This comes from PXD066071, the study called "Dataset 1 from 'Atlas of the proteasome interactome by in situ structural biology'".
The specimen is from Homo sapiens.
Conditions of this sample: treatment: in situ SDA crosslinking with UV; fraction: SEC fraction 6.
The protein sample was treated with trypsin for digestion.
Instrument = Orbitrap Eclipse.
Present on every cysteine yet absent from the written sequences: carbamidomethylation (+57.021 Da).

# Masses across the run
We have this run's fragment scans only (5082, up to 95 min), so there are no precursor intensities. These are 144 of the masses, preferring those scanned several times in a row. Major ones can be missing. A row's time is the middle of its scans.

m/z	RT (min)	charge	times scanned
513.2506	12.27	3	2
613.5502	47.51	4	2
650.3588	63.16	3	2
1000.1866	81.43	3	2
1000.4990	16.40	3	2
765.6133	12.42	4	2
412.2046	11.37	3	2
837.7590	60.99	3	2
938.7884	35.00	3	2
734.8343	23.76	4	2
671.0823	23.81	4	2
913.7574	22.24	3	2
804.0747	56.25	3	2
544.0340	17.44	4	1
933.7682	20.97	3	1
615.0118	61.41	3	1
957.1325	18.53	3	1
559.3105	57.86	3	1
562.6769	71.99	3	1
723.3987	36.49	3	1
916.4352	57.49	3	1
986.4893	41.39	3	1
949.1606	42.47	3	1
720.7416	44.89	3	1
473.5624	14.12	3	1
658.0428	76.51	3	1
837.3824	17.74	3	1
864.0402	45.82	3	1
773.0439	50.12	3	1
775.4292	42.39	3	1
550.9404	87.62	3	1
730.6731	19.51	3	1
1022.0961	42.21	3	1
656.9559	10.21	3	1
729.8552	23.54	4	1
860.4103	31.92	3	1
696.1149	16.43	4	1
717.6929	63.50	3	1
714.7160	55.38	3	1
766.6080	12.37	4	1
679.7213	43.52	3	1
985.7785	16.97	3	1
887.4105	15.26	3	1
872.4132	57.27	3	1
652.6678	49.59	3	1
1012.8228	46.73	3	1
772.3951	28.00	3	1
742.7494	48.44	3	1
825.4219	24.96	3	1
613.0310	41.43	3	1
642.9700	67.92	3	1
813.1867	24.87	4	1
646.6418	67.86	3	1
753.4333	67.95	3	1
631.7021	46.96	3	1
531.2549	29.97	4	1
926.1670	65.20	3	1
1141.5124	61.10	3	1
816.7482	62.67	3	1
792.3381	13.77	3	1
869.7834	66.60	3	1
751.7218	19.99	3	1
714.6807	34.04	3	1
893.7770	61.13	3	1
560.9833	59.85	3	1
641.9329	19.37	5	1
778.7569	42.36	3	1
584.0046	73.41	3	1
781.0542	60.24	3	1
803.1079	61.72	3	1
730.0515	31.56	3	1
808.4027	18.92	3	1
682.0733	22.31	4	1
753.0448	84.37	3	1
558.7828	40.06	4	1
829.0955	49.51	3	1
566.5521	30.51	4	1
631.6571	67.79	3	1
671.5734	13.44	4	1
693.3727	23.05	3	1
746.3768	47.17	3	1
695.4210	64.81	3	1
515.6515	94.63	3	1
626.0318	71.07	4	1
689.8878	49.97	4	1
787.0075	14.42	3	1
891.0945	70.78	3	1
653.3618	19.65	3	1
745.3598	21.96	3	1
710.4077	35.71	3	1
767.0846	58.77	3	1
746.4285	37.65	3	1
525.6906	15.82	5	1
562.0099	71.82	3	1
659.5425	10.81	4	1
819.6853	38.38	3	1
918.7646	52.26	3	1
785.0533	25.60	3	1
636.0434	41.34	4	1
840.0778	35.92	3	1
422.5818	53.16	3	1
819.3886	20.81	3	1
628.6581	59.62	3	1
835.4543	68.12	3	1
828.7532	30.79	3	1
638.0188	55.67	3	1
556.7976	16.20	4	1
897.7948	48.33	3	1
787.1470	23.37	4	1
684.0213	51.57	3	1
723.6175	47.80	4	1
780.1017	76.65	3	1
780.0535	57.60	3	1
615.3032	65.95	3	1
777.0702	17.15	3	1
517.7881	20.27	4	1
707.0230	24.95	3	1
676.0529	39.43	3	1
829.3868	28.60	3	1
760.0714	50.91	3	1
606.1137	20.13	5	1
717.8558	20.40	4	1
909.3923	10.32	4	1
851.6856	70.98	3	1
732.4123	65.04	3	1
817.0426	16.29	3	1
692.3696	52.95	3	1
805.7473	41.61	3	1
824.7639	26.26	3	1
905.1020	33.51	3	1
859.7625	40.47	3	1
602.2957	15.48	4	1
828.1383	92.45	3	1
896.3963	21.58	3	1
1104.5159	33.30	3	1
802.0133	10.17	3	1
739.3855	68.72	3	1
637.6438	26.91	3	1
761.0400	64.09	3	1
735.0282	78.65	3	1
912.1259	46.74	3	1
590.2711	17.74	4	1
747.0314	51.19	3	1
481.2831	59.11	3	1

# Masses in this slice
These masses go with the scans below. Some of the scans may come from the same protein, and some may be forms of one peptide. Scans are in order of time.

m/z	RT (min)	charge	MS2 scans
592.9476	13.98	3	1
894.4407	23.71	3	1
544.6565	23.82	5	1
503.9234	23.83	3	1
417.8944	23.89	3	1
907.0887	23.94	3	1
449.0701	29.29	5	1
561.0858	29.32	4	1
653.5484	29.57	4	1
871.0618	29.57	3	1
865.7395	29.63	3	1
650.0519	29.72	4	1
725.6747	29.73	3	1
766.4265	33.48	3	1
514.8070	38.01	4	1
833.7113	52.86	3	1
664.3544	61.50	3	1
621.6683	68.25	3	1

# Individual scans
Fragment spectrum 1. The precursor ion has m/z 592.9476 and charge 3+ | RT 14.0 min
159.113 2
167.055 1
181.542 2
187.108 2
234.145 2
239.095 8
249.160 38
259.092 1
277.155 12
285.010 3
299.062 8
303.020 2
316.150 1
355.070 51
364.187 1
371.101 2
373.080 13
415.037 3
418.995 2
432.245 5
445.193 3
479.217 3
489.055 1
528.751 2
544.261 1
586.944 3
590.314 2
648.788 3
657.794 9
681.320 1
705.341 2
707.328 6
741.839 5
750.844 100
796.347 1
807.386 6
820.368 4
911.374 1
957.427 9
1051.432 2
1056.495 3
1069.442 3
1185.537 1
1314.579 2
Matched peaks: y2 +SK (234.15); y4 +PT (432.25); y6 +GT (590.31); y7 +D (705.34); y8 +D (820.37); y9 +H (957.43); y9^2 (479.22); y10 +V (1056.50); y10^2 (528.75); y11 +E (1185.54); y12 +E (1314.58); y12^2 (657.79); y13^2 +V (707.33); y14^2 +S (750.84); y15^2 +I (807.39); b2 +YI (277.16); b3 +S (364.19); y12-H2O^2 (648.79); y14-H2O^2 (741.84); a2 (249.16); prec-H2O^3 (586.94); internal-SV-CO (159.11); internal-SV (187.11); internal-EE (259.09); internal-SVE (316.15); internal-SVEE (445.19)
Interpretation: YISVEEVHDDGTPTSK (99%)
Protein: 26S proteasome non-ATPase regulatory subunit 7 (PSMD7, P51665)

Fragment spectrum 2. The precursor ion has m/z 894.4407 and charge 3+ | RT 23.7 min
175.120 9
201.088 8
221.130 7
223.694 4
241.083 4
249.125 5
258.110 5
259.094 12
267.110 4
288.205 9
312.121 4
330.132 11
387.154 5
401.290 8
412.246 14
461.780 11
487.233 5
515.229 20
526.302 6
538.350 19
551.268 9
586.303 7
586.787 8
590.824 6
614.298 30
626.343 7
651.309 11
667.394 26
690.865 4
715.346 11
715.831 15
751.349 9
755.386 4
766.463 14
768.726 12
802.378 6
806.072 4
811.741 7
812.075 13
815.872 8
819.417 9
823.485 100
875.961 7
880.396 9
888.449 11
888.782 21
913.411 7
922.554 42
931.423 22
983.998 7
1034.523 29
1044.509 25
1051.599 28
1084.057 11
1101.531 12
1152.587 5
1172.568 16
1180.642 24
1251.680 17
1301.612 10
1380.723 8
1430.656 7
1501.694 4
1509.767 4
Matched peaks: y1 +R (175.12); y2 +L (288.21); y3 +L (401.29); y4 +H (538.35); y5 +E (667.39); y6 +V (766.46); y7 +G (823.49); y7^2 (412.25); y8 +V (922.55); y8^2 (461.78); y9 +E (1051.60); y9^2 (526.30); y10 +E (1180.64); y10^2 (590.82); y11 +A (1251.68); y11^2 (626.34); y12 +E (1380.72); y12^2 (690.87); y13 +E (1509.77); y13^2 (755.39); y15^2 +GA (819.42); y16^2 +I (875.96); y18^2 +SE (984.00); y19^2 +T (1034.52); y20^2 +V (1084.06); y21^2 +H (1152.59); y21^3 (768.73); y22^3 +E (811.74); b2 +TF (249.13); b4 +EH (515.23); b5 +V (614.30); b6 +T (715.35); b7 +S (802.38); b8 +E (931.42); b9 +I (1044.51); b10 +G (1101.53); b10^2 (551.27); b11 +A (1172.57); b11^2 (586.79); b12 +E (1301.61); b12^2 (651.31); b13 +E (1430.66); b13^2 (715.83); b14 +A (1501.69); b14^2 (751.35); b15^2 +E (815.87); b16^2 +E (880.40); b8-H2O (913.41); a2 (221.13); a4 (487.23); a5 (586.30); prec-H2O^3 (888.45); internal-AE (201.09); internal-EE-H2O (241.08); internal-GAE (258.11); internal-EE (259.09); internal-EH (267.11); internal-AEE-H2O (312.12); internal-AEE (330.13); internal-GAEE (387.15); y22^3+i (812.08); prec-H2O^3+i (888.78)
Interpretation: TFEHVTSEIGAEEAEEVGVEHLLR (99%)
Protein: 26S proteasome non-ATPase regulatory subunit 7 (PSMD7, P51665)

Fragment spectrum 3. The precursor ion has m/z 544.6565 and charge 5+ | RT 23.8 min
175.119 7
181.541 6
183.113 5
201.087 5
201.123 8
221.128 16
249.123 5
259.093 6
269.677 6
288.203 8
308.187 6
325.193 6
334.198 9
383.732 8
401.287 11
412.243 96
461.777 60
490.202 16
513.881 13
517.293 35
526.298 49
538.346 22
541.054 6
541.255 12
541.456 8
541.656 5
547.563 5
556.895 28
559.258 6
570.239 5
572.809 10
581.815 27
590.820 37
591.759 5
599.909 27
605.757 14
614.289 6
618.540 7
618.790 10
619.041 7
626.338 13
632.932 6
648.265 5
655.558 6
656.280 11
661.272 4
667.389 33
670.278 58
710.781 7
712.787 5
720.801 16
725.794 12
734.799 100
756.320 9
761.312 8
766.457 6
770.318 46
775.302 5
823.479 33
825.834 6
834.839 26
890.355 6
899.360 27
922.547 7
Relative to scan 2, this peptide measures about 37.95 Da heavier. Recurring here: that scan's y6, y7, y7^2, y8, y8^2, y9^2, y10^2 and y11^2. Shifted by that mass, divided by the ion's charge: that scan's b10^2 to 570.24, b11^2 to 605.76, b12^2 to 670.28, b13^2 to 734.80, b14^2 to 770.32.
Matched peaks: y1 +R (175.12); y2 +L (288.20); y3 +L (401.29); y4 +H (538.35); y4^2 (269.68); y5 +E (667.39); y5^2 (334.20); y6 +V (766.46); y6^2 (383.73); y7 +G (823.48); y7^2 (412.24); y8 +V (922.55); y8^2 (461.78); y8^3 (308.19); y9^2 +E (526.30); y10^2 +E (590.82); y11^2 +A (626.34); b2 +TF (249.12); b5 +EHV (614.29); b10^2 (570.24); b11^2 +A (605.76); b12^2 +E (670.28); b13^2 +E (734.80); b14^2 +A (770.32); b15^2 +E (834.84); b16^2 +E (899.36); y5-H2O^2 (325.19); y9-H2O^2 (517.29); y10-H2O^2 (581.82); b12-H2O^2 (661.27); b13-H2O^2 (725.79); b14-H2O^2 (761.31); b15-H2O^2 (825.83); b16-H2O^2 (890.36); a2 (221.13); prec-H2O^5 (541.05); prec-NH3^5 (541.26); internal-VT-H2O (183.11); internal-AE (201.09); internal-VT (201.12); internal-EE (259.09); prec-NH3^5+i (541.46); prec-NH3^5+2i (541.66)
Interpretation: TFEHVTSEIGAEEAEEVGVEHLLR, carrying a calcium ion in place of two protons (+37.947 Da) at an undetermined site (90%)
Protein: 26S proteasome non-ATPase regulatory subunit 7 (PSMD7, P51665)

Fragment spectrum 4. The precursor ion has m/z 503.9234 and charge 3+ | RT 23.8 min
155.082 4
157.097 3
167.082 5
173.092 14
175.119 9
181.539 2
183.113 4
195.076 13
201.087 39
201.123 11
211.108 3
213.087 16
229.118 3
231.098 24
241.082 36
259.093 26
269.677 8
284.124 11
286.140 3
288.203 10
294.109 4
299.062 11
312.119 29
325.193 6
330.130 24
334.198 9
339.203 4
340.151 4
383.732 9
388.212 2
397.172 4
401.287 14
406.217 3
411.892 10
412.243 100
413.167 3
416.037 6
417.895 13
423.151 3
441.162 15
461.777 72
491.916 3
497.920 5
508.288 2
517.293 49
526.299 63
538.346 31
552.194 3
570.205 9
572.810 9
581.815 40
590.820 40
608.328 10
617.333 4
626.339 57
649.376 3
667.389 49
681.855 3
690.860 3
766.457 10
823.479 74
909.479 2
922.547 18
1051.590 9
Against scan 2, this peptide measures about 1171.55 Da lighter. The peaks in common include scan 2's y7^2, y8, y8^2, y9, y9^2, y10^2, y11^2 and y12^2.
Matched peaks: y1 +R (175.12); y2 +L (288.20); y3 +L (401.29); y4 +H (538.35); y4^2 (269.68); y5 +E (667.39); y5^2 (334.20); y6 +V (766.46); y6^2 (383.73); y7 +G (823.48); y7^2 (412.24); y8 +V (922.55); y8^2 (461.78); y9 +E (1051.59); y9^2 (526.30); y10^2 +E (590.82); y11^2 +A (626.34); y11^3 (417.90); y12^2 +E (690.86); b2 +EE (259.09); b3 +A (330.13); y5-H2O (649.38); y5-H2O^2 (325.19); y9-H2O^2 (517.29); y10-H2O^2 (581.82); y11-H2O^2 (617.33); y12-H2O^2 (681.86); b2-H2O (241.08); b3-H2O (312.12); b4-H2O (441.16); b5-H2O (570.21); a2 (231.10); prec-H2O^3 (497.92); internal-VG (157.10); internal-EA-CO (173.09); internal-EA (201.09); internal-EV-CO (201.12); internal-EV-H2O (211.11); internal-EV (229.12); internal-EVG (286.14)
Interpretation: EEAEEVGVEHLLR (99%)
Protein: 26S proteasome non-ATPase regulatory subunit 7 (PSMD7, P51665)

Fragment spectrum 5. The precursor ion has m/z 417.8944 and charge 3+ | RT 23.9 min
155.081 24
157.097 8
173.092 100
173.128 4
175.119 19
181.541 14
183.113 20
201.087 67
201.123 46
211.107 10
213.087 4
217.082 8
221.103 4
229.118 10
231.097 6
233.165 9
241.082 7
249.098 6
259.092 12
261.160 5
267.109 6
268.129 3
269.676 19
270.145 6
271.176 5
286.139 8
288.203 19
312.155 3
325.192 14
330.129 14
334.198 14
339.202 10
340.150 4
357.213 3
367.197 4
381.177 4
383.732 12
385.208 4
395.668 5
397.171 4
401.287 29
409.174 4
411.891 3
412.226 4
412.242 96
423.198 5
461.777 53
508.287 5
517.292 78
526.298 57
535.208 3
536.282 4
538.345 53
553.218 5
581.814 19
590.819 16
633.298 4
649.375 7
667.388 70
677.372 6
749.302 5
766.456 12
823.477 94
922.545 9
Against scan 4, this peptide measures about 258.09 Da lighter. Recurring here: that scan's y6, y6^2, y7, y7^2, y8, y8^2, y9^2 and y10^2.
Matched peaks: y1 +R (175.12); y2 +L (288.20); y3 +L (401.29); y4 +H (538.35); y4^2 (269.68); y5 +E (667.39); y5^2 (334.20); y6 +V (766.46); y6^2 (383.73); y7 +G (823.48); y7^2 (412.24); y8 +V (922.55); y8^2 (461.78); y9^2 +E (526.30); y10^2 +E (590.82); b2 +AE (201.09); b3 +E (330.13); y2-NH3 (271.18); y4-NH3^2 (261.16); y5-H2O (649.38); y5-H2O^2 (325.19); y9-H2O^2 (517.29); y10-H2O^2 (581.81); a2 (173.09); prec-H2O^3 (411.89); internal-VG (157.10); internal-EV-CO (201.12); internal-EV-H2O (211.11); internal-EV (229.12); internal-EE-CO (231.10); internal-EE-H2O (241.08); internal-EH-H2O (249.10); internal-EE (259.09); internal-EH (267.11); internal-EVG-H2O (268.13); internal-EVG (286.14); internal-EVGV (385.21); internal-GVEH (423.20); prec-H2O^3+i (412.23)
Interpretation: AEEVGVEHLLR (99%)
Protein: 26S proteasome non-ATPase regulatory subunit 7 (PSMD7, P51665)

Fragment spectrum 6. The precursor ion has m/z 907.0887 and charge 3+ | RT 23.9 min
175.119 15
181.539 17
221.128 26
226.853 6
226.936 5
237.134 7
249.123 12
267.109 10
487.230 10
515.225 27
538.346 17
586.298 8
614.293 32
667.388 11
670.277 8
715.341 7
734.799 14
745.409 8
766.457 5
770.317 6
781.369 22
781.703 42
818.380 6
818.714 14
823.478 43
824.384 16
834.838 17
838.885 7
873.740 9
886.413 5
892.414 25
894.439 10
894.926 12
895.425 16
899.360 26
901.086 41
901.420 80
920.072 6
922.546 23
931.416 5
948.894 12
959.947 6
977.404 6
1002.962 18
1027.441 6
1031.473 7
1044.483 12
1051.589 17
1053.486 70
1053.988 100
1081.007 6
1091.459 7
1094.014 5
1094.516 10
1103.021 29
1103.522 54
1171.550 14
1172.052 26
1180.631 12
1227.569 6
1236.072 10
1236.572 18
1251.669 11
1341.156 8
The same neutral mass as scan 3, in a different charge state and at about the same time. A modification may sit on another residue here, which would move the fragments between the two sites. Shared peaks include scan 3's b15^2, b16^2, y1, y4, y5, y6, y7 and y8.
Matched peaks: y1 +R (175.12); y4 +HLL (538.35); y5 +E (667.39); y6 +V (766.46); y7 +G (823.48); y8 +V (922.55); y9 +E (1051.59); y10 +E (1180.63); y11 +A (1251.67); y16^2 (894.93); y18^2 +SE (1002.96); y19^2 +T (1053.49); y20^2 +V (1103.02); y21^2 +H (1171.55); y21^3 (781.37); y22^2 +E (1236.07); y22^3 (824.38); b2 +TF (249.12); b4 +EH (515.23); b5 +V (614.29); b6 +T (715.34); b8 +SE (931.42); b12^2 (670.28); b13^2 +E (734.80); b14^2 +A (770.32); b15^2 +E (834.84); b16^2 +E (899.36); b17^2 +V (948.89); b18^2 +G (977.40); b20^2 +VE (1091.46); y16-NH3^2 (886.41); y20-H2O^2 (1094.01); y20-NH3^2 (1094.52); y22-NH3^2 (1227.57); a2 (221.13); a4 (487.23); a5 (586.30); prec-H2O^3 (901.09); prec-NH3^3 (901.42); internal-HV (237.13); internal-EH (267.11); y21^3+i (781.70); y16^2+i (895.43); y19^2+i (1053.99); y20^2+i (1103.52); y21^2+i (1172.05); y22^2+i (1236.57)
Interpretation: TFEHVTSEIGAEEAEEVGVEHLLR, carrying a calcium ion in place of two protons (+37.947 Da) at an undetermined site (90%)
Protein: 26S proteasome non-ATPase regulatory subunit 7 (PSMD7, P51665)

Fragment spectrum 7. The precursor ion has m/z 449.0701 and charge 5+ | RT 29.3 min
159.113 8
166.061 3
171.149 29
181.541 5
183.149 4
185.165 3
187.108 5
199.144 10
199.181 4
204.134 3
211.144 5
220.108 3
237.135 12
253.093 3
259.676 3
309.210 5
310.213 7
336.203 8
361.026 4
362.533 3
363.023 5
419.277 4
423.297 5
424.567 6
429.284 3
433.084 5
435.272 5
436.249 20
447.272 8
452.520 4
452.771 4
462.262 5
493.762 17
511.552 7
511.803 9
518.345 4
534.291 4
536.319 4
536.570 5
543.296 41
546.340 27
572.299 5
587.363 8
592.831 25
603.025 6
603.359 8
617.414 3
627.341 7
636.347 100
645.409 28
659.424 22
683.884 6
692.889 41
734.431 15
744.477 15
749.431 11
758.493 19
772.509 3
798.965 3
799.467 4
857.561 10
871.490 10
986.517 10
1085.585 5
Matched peaks: y2 +GK (204.13); y3^2 +I (159.11); y5 +NR (587.36); y6 +F (734.43); y7 +H (871.49); y7^2 (436.25); y8 +D (986.52); y8^2 (493.76); y9 +V (1085.59); y9^2 (543.30); y9^3 (362.53); y10^2 +V (592.83); y11^2 +S (636.35); y11^3 (424.57); y12^2 +L (692.89); y12^3 (462.26); y13^2 +L (749.43); y14^2 +V (798.97); y16^3 +PL (603.03); b2 +VV (199.14); b4 +VH (435.27); b6 +PL (645.41); b7 +V (744.48); b8 +L (857.56); b8^2 (429.28); y2-NH3 (187.11); y9-H2O^2 (534.29); y11-H2O^2 (627.34); y12-H2O^2 (683.88); a2 (171.15); a6 (617.41); internal-PL-CO (183.15); internal-PL (211.14); internal-VH (237.14); internal-DH (253.09); internal-PLV (310.21); internal-VVH (336.20); internal-PLVL (423.30); internal-VHPL (447.27); y16^3+i (603.36); y14^2+i (799.47)
Interpretation: VVVHPLVLLSVVDHFNRIGK (99%)
Protein: 26S proteasome non-ATPase regulatory subunit 7 (PSMD7, P51665)

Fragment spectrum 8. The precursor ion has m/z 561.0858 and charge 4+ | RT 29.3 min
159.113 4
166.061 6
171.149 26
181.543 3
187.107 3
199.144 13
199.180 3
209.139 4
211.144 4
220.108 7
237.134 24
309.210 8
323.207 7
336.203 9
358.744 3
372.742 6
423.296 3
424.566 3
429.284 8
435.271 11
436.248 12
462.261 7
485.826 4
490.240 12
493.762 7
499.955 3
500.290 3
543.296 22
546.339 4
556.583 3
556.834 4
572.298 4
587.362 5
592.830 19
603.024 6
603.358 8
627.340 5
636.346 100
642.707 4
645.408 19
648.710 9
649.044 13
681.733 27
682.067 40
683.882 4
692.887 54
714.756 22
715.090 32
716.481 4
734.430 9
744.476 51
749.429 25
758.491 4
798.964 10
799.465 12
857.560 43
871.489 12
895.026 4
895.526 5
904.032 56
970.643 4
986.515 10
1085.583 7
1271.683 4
Same neutral mass as scan 7, at another charge and at about the same time. The peaks in common include scan 7's y10^2, y11^2, y11^3, y12^2, y12^3, y13^2, y14^2 and y16^3.
Matched peaks: y3^2 +IGK (159.11); y5 +NR (587.36); y6 +F (734.43); y7 +H (871.49); y7^2 (436.25); y8 +D (986.52); y8^2 (493.76); y9 +V (1085.58); y9^2 (543.30); y10^2 +V (592.83); y11 +S (1271.68); y11^2 (636.35); y11^3 (424.57); y12^2 +L (692.89); y12^3 (462.26); y13^2 +L (749.43); y13^3 (499.96); y14^2 +V (798.96); y16^2 +PL (904.03); y16^3 (603.02); y17^3 +H (648.71); y18^3 +V (681.73); y19^3 +V (714.76); b2 +VV (199.14); b4 +VH (435.27); b6 +PL (645.41); b6^2 (323.21); b7 +V (744.48); b7^2 (372.74); b8 +L (857.56); b8^2 (429.28); b9 +L (970.64); b9^2 (485.83); y2-NH3 (187.11); y11-H2O^2 (627.34); y12-H2O^2 (683.88); y16-H2O^2 (895.03); y16-NH3^2 (895.53); a2 (171.15); a7 (716.48); prec-H2O^4 (556.58); prec-NH3^4 (556.83); internal-VH-CO (209.14); internal-PL (211.14); internal-VH (237.13); internal-VVH (336.20); internal-PLVL (423.30); y13^3+i (500.29); y16^3+i (603.36); y17^3+i (649.04); y18^3+i (682.07); y19^3+i (715.09); y14^2+i (799.47)
Interpretation: VVVHPLVLLSVVDHFNRIGK (99%)
Protein: 26S proteasome non-ATPase regulatory subunit 7 (PSMD7, P51665)

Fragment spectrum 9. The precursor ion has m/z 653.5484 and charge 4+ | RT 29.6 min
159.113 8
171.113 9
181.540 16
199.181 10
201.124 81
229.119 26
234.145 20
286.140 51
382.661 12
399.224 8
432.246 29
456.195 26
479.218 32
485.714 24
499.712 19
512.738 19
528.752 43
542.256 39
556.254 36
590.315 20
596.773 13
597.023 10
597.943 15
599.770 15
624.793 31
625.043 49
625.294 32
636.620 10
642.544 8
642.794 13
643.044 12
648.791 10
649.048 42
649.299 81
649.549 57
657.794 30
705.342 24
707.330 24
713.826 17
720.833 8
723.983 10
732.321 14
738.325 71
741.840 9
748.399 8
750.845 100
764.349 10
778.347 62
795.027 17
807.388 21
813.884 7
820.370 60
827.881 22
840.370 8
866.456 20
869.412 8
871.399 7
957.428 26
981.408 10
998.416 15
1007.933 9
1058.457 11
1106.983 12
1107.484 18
Relative to scan 1, this peptide measures about 834.34 Da heavier. The peaks in common include scan 1's y8, y9, y9^2, y10^2, y12^2, y13^2, y14^2 and y15^2.
Matched peaks: y2 +SK (234.15); y4 +PT (432.25); y6 +GT (590.32); y7 +D (705.34); y8 +D (820.37); y9 +H (957.43); y9^2 (479.22); y10^2 +V (528.75); y12^2 +EE (657.79); y13^2 +V (707.33); y14^2 +S (750.85); y15^2 +I (807.39); y18^2 +E(ca)AY (1007.93); y19^2 +T (1058.46); y20^2 +P (1106.98); y20^3 (738.33); y22^3 +GL (795.03); y23^4 +L (624.79); b2 +DL (229.12); b3 +G (286.14); b4 +L (399.22); b9 (998.42); y12-H2O^2 (648.79); y14-H2O^2 (741.84); a2 (201.12); prec-H2O^4 (649.05); prec-NH3^4 (649.30); internal-LG (171.11); y23^4+i (625.04); y23^4+2i (625.29); prec-NH3^4+i (649.55); y20^2+i (1107.48)
Interpretation: DLGLPTEAYISVEEVHDDGTPTSK plus a calcium ion in place of two protons (+37.947 Da), site not determined (90%)
Protein: 26S proteasome non-ATPase regulatory subunit 7 (PSMD7, P51665)

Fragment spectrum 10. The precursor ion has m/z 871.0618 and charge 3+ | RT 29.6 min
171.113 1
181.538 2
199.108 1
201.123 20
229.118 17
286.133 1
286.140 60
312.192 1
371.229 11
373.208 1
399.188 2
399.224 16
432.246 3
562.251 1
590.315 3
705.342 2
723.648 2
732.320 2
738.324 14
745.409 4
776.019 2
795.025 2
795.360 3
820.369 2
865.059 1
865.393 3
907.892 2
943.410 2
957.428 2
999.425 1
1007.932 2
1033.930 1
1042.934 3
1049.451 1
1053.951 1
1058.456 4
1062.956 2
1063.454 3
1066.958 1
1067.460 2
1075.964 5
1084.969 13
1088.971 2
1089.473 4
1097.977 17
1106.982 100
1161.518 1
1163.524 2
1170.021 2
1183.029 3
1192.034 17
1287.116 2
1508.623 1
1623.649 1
The same neutral mass as scan 9, in a different charge state and at about the same time. A modification may sit on another residue here, which would move the fragments between the two sites. Shared peaks include that scan's y6, y7, y8, y9, y18^2, y19^2, y20^2 and y22^3.
Matched peaks: y4 (432.25); y6 +GT (590.32); y7 +D (705.34); y8 +D (820.37); y9 +H (957.43); y16^2 (907.89); y17^2 +A (943.41); y18^2 +E (1007.93); y19^2 +T (1058.46); y20^2 +P (1106.98); y21^2 +L (1163.52); y21^3 (776.02); y22^2 +G (1192.03); y22^3 (795.03); b2 +DL (229.12); b3 +G (286.14); b4 +L (399.22); y18-NH3^2 (999.43); y19-H2O^2 (1049.45); y20-H2O^2 (1097.98); y22-H2O^2 (1183.03); a2 (201.12); a4 (371.23); prec-H2O^3 (865.06); prec-NH3^3 (865.39); internal-LG (171.11); internal-PT (199.11); internal-LPT (312.19); internal-PTEA (399.19); internal-PTEAY (562.25); y22^3+i (795.36)
Interpretation: DLGLPTEAYISVEEVHDDGTPTSK with a calcium ion in place of two protons (+37.947 Da); the site is not settled (90%)
Protein: 26S proteasome non-ATPase regulatory subunit 7 (PSMD7, P51665)

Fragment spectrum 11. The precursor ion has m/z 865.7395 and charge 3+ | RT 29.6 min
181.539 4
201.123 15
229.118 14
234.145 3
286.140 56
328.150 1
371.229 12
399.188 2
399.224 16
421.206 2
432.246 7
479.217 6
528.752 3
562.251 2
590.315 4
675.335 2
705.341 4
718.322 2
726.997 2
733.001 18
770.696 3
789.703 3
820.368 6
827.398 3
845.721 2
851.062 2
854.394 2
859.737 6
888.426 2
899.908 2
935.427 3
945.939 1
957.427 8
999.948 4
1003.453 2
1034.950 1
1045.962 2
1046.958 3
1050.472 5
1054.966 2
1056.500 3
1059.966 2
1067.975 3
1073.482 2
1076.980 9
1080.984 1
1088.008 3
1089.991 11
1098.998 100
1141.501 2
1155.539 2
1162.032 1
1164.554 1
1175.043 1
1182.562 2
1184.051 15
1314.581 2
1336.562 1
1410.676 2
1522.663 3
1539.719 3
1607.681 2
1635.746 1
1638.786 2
Matched peaks: none made
Interpretation: no peptide assigned

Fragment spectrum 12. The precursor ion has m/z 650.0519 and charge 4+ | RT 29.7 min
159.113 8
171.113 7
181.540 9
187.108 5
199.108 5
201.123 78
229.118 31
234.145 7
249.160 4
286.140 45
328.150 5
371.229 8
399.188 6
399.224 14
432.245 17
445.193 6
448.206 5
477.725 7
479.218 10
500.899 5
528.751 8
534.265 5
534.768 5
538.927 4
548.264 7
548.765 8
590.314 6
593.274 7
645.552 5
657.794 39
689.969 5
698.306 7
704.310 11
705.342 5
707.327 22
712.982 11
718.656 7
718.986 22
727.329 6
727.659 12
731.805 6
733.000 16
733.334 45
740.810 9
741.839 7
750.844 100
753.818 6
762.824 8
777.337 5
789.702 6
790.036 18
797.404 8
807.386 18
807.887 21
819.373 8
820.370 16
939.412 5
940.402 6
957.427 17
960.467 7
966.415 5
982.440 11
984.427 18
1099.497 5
Relative to scan 10, the neutral mass is about 13.99 Da lighter. Shared peaks include that scan's b2, b3, b4, y4, y6, y7, y8 and y9.
Matched peaks: y2 +SK (234.15); y4 +PT (432.25); y6 +GT (590.31); y7 +D (705.34); y8 +D (820.37); y9 +H (957.43); y9^2 (479.22); y10^2 +V (528.75); y11^2 +E (593.27); y12^2 +E (657.79); y13^2 +V (707.33); y14^2 +S (750.84); y14^3 (500.90); y15^2 +I (807.39); b2 +DL (229.12); b3 +G (286.14); b4 +L (399.22); b9 (984.43); y9-H2O (939.41); y9-NH3 (940.40); y14-H2O^2 (741.84); b9-H2O (966.42); a2 (201.12); a4 (371.23); prec-H2O^4 (645.55); internal-SV-CO (159.11); internal-LG (171.11); internal-SV (187.11); internal-PT (199.11); internal-SVEE (445.19); y15^2+i (807.89)
Interpretation: DLGLPTEAYISVEEVHDDGTPTSK + an aluminium ion in place of three protons (+23.958 Da) (site open) (90%)
Protein: 26S proteasome non-ATPase regulatory subunit 7 (PSMD7, P51665)

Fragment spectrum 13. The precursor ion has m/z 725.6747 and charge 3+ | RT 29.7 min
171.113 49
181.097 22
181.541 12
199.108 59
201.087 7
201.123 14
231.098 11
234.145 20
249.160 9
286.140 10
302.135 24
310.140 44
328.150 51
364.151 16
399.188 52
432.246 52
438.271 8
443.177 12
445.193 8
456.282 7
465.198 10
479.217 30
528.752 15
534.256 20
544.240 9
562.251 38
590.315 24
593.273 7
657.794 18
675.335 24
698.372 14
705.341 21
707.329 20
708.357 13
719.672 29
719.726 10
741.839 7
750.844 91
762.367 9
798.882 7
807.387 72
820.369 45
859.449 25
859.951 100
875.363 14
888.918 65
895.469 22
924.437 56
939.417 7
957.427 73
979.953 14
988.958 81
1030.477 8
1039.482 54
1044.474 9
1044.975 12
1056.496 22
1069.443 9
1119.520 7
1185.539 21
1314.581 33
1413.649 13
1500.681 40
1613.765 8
Compared with scan 1, the neutral mass is about 398.18 Da heavier. The peaks in common include scan 1's y10, y10^2, y11, y12, y12^2, y13^2, y14^2 and y15^2. Moved by the same mass: scan 1's b2 to 675.34 (b6 here), b3 to 762.37 (b7 here).
Matched peaks: y2 +SK (234.15); y4 +PT (432.25); y6 +GT (590.32); y7 +D (705.34); y8 +D (820.37); y9 +H (957.43); y9^2 (479.22); y10 +V (1056.50); y10^2 (528.75); y11 +E (1185.54); y11^2 (593.27); y12 +E (1314.58); y12^2 (657.79); y13 +V (1413.65); y13^2 (707.33); y14 +S (1500.68); y14^2 (750.84); y15 +I (1613.77); y15^2 (807.39); y16^2 +Y (888.92); y17^2 +A (924.44); y18^2 +E (988.96); y19^2 +T (1039.48); b2 +PT (199.11); b3 +E (328.15); b4 +A (399.19); b5 +Y (562.25); b6 +I (675.34); b7 +S (762.37); b10 +VEE (1119.52); y9-H2O (939.42); y14-H2O^2 (741.84); y18-H2O^2 (979.95); y19-H2O^2 (1030.48); b2-H2O (181.10); b3-H2O (310.14); b5-H2O (544.24); a2 (171.11); a5 (534.26); prec-H2O^3 (719.67); internal-EA (201.09); internal-IS (201.12); internal-TE (231.10); internal-PTS (286.14); internal-TEA (302.14); internal-EAY (364.15); internal-SVEE (445.19); internal-TEAY (465.20)
Interpretation: PTEAYISVEEVHDDGTPTSK (99%)
Protein: 26S proteasome non-ATPase regulatory subunit 7 (PSMD7, P51665)

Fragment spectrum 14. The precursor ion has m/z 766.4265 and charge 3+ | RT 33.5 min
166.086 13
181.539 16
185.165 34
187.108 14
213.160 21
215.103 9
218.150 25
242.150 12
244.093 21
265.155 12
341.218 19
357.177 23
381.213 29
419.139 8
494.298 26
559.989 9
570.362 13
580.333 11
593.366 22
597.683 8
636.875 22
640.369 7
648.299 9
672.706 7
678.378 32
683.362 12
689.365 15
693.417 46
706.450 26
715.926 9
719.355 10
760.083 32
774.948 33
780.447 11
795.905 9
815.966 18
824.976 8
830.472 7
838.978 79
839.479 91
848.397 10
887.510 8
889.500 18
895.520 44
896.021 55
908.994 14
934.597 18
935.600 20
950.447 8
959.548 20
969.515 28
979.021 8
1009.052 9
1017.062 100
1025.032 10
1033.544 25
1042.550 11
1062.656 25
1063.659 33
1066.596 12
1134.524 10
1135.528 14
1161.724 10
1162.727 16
Matched peaks: y1 +F (166.09); y2 +V (265.16); b6 (570.36); b11^2 (580.33); b12^2 +I (636.88); b13^2 +I (693.42); b14^2 +Y (774.95); b15^2 +Q (838.98); b16^2 +L (895.52); b17^2 +Q (959.55); b18^2 +D (1017.06); b19^2 +V (1066.60); b15-NH3^2 (830.47); internal-LQD (357.18); b15^2+i (839.48); b16^2+i (896.02)
Interpretation: VATGKLPINHQIIYQLQDVF (99%)
Protein: 26S proteasome non-ATPase regulatory subunit 7 (PSMD7, P51665)

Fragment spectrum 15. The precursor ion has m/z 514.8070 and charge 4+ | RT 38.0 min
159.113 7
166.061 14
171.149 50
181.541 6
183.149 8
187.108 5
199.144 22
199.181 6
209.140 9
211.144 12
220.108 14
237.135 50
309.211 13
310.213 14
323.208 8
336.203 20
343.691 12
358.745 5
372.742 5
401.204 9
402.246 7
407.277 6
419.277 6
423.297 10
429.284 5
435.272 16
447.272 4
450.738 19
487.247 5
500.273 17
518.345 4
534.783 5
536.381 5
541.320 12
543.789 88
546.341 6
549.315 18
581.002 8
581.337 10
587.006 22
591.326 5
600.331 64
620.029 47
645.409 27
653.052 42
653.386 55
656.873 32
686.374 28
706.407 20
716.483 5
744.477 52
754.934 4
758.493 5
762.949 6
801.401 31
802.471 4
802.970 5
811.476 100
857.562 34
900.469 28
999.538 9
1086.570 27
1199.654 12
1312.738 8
Compared with scan 8, this peptide measures about 185.12 Da lighter. Recurring here: scan 8's b2, b4, b6, b6^2, b7, b7^2, b8 and b8^2. Moved by the same mass, divided by the ion's charge: scan 8's y5 to 402.25 (y3 here), y6 to 549.32 (y4 here), y7 to 686.37 (y5 here), y7^2 to 343.69 (y5^2 here), y8 to 801.40 (y6 here).
Matched peaks: y3 +NRI (402.25); y4 +F (549.32); y5 +H (686.37); y5^2 (343.69); y6 +D (801.40); y6^2 (401.20); y7 +V (900.47); y7^2 (450.74); y8 +V (999.54); y8^2 (500.27); y9 +S (1086.57); y9^2 (543.79); y10 +L (1199.65); y10^2 (600.33); y11 +L (1312.74); y11^2 (656.87); y12^2 +V (706.41); y13^2 +L (762.95); y14^2 +P (811.48); y14^3 (541.32); y15^3 +H (587.01); y16^3 +V (620.03); y17^3 +V (653.05); b2 +VV (199.14); b4 +VH (435.27); b6 +PL (645.41); b6^2 (323.21); b7 +V (744.48); b7^2 (372.74); b8 +L (857.56); b8^2 (429.28); y9-H2O^2 (534.78); y10-H2O^2 (591.33); y14-H2O^2 (802.47); y14-NH3^2 (802.97); a2 (171.15); a4 (407.28); a7 (716.48); internal-SV-CO (159.11); internal-PL-CO (183.15); internal-SV (187.11); internal-VH-CO (209.14); internal-PL (211.14); internal-VH (237.14); internal-PLV (310.21); internal-VVH (336.20); internal-PLVL (423.30); internal-VHPL (447.27); internal-PLVLL (536.38); y17^3+i (653.39)
Interpretation: VVVHPLVLLSVVDHFNRI (99%)
Protein: 26S proteasome non-ATPase regulatory subunit 7 (PSMD7, P51665)

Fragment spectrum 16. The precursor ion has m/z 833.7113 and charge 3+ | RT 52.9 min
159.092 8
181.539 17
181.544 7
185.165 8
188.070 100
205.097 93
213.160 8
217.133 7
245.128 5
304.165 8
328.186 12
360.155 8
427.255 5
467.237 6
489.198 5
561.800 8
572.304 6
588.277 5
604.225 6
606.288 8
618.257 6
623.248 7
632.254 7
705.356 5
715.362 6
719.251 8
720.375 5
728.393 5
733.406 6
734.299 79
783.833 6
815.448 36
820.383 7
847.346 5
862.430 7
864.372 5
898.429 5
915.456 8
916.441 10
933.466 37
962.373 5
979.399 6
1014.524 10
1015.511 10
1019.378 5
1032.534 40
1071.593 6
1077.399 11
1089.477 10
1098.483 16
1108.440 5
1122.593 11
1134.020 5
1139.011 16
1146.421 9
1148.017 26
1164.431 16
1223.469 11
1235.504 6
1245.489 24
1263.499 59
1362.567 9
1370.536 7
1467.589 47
Matched peaks: y1 +W (205.10); y2 +V (304.17); y7 (864.37); y8 +D (979.40); y9 +E (1108.44); y10 +D (1223.47); y11 +F (1370.54); y12 +P (1467.59); y12^2 (734.30); y13^2 +V (783.83); b2 +VL (213.16); b3 +D (328.19); b4 +V (427.26); b7 +SNS (715.36); b8 +F (862.43); b9 +A (933.47); b10 +V (1032.53); b20^2 (1098.48); b21^2 +V (1148.02); y7-NH3 (847.35); y8-NH3 (962.37); b9-H2O (915.46); b9-NH3 (916.44); b10-H2O (1014.52); b10-NH3 (1015.51); b20-H2O^2 (1089.48); b21-H2O^2 (1139.01); a2 (185.17); internal-PF-CO (217.13); internal-PF (245.13); internal-PFD (360.16); internal-PFDE (489.20); internal-PFDED (604.23); internal-PFDEDD (719.25); immonium W (159.09)
Interpretation: VLDVSNSFAVPFDEDDKDDSVW (99%)
Protein: 26S proteasome non-ATPase regulatory subunit 7 (PSMD7, P51665)

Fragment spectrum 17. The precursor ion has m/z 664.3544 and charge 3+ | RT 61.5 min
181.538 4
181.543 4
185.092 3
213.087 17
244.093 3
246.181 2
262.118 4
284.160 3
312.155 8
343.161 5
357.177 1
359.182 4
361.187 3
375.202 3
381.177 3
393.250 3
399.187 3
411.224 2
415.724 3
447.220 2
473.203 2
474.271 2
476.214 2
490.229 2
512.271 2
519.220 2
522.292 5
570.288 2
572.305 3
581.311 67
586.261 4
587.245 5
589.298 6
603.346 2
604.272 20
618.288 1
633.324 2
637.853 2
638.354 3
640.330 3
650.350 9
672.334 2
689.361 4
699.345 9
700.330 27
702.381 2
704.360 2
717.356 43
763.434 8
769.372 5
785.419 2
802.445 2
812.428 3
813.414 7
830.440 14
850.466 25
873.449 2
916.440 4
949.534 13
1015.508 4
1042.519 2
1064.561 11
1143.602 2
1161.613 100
Matched peaks: y2 +VK (246.18); y3 +F (393.25); y4 +E (522.29); y5 +Q (650.35); y6 +L (763.43); y7 +S (850.47); y8 +V (949.53); y9 +D (1064.56); y10 +P (1161.61); y10^2 (581.31); y11^2 +L (637.85); b2 +QD (244.09); b3 +V (343.16); b4 +F (490.23); b5 +N (604.27); b6 +L (717.36); b7 +L (830.44); b9 +PD (1042.52); y5-NH3 (633.32); y10-H2O (1143.60); y10-H2O^2 (572.31); b4-NH3 (473.20); b5-H2O (586.26); b5-NH3 (587.25); b6-H2O (699.35); b6-NH3 (700.33); b7-H2O (812.43); b7-NH3 (813.41); a6 (689.36); a7 (802.45); internal-PD-CO (185.09); internal-PD (213.09); internal-FN (262.12); internal-PDV (312.16); internal-VFN (361.19); internal-FNL (375.20); internal-PDVS (399.19); internal-VFNL (474.27); internal-DVFN (476.21); internal-PDVSL (512.27); internal-PDVSLQ (640.33); y11^2+i (638.35)
Interpretation: QDVFNLLPDVSLQEFVK (99%)
Protein: 26S proteasome non-ATPase regulatory subunit 7 (PSMD7, P51665)

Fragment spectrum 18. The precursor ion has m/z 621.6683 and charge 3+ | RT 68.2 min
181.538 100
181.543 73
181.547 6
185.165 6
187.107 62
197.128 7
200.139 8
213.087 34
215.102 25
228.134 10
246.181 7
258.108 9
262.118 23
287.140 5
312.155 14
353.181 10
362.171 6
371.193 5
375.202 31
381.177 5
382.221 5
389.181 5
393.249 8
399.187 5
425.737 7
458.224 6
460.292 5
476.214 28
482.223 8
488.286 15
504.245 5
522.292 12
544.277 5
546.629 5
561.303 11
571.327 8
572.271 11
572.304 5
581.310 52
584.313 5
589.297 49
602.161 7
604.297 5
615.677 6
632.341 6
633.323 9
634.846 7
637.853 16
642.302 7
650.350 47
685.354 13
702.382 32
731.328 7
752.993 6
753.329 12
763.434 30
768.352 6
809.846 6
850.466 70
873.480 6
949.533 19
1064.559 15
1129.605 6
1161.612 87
Compared with scan 17, the neutral mass is about 128.06 Da lighter. The peaks in common include that scan's y5, y6, y7, y8, y9, y10, y10^2 and y11^2. Shifted by that mass: scan 17's b3 to 215.10 (b2 here), b4 to 362.17 (b3 here), b5 to 476.21 (b4 here), b6 to 589.30 (b5 here), b7 to 702.38 (b6 here).
Matched peaks: y2 +VK (246.18); y3 +F (393.25); y3^2 (197.13); y4 +E (522.29); y5 +Q (650.35); y6 +L (763.43); y6^2 (382.22); y7 +S (850.47); y7^2 (425.74); y8 +V (949.53); y9 +D (1064.56); y10 +P (1161.61); y10^2 (581.31); y11^2 +L (637.85); b2 +DV (215.10); b3 +F (362.17); b4 +N (476.21); b5 +L (589.30); b6 +L (702.38); y5-H2O (632.34); y5-NH3 (633.32); y10-H2O^2 (572.30); b5-NH3 (572.27); b6-NH3 (685.35); a2 (187.11); a5 (561.30); internal-NL-CO (200.14); internal-PD (213.09); internal-NL (228.13); internal-QE (258.11); internal-FN (262.12); internal-PDV (312.16); internal-LQE-H2O (353.18); internal-LQE (371.19); internal-FNL (375.20); internal-PDVS (399.19); internal-SLQE (458.22); internal-FNLL (488.29); internal-QEFV (504.25)
Interpretation: DVFNLLPDVSLQEFVK (99%)
Protein: 26S proteasome non-ATPase regulatory subunit 7 (PSMD7, P51665)

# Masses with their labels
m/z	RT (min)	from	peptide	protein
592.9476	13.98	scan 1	YISVEEVHDDGTPTSK	PSMD7
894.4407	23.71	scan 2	TFEHVTSEIGAEEAEEVGVEHLLR	PSMD7
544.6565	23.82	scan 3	TFEHVTSEIGAEEAEEVGVEHLLR, carrying a calcium ion in place of two protons (+37.947 Da) at an undetermined site	PSMD7
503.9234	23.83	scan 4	EEAEEVGVEHLLR	PSMD7
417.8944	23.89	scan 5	AEEVGVEHLLR	PSMD7
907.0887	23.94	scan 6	TFEHVTSEIGAEEAEEVGVEHLLR with a calcium ion in place of two protons (+37.947 Da); the site is not settled	PSMD7
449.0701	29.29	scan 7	VVVHPLVLLSVVDHFNRIGK	PSMD7
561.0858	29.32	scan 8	VVVHPLVLLSVVDHFNRIGK	PSMD7
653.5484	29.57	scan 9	DLGLPTEAYISVEEVHDDGTPTSK, carrying a calcium ion in place of two protons (+37.947 Da) at an undetermined site	PSMD7
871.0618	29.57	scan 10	DLGLPTEAYISVEEVHDDGTPTSK and a calcium ion in place of two protons (+37.947 Da), position not fixed by the fragments	PSMD7
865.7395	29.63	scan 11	no label	-
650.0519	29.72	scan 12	DLGLPTEAYISVEEVHDDGTPTSK with an aluminium ion in place of three protons (+23.958 Da); the site is not settled	PSMD7
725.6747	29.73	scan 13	PTEAYISVEEVHDDGTPTSK	PSMD7
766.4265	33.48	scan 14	VATGKLPINHQIIYQLQDVF	PSMD7
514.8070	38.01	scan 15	VVVHPLVLLSVVDHFNRI	PSMD7
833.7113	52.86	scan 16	VLDVSNSFAVPFDEDDKDDSVW	PSMD7
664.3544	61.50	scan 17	QDVFNLLPDVSLQEFVK	PSMD7
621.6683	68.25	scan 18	DVFNLLPDVSLQEFVK	PSMD7

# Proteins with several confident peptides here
- Scans 1, 2, 3, 4, 5, 6, 7, 8, 9, 10, 12, 13, 14, 15, 16, 17 and 18: 12 peptides of 26S proteasome non-ATPase regulatory subunit 7 (PSMD7, P51665). These scans cover residues 9-28, 47-68, 130-177 and 215-247 of its 324 residues.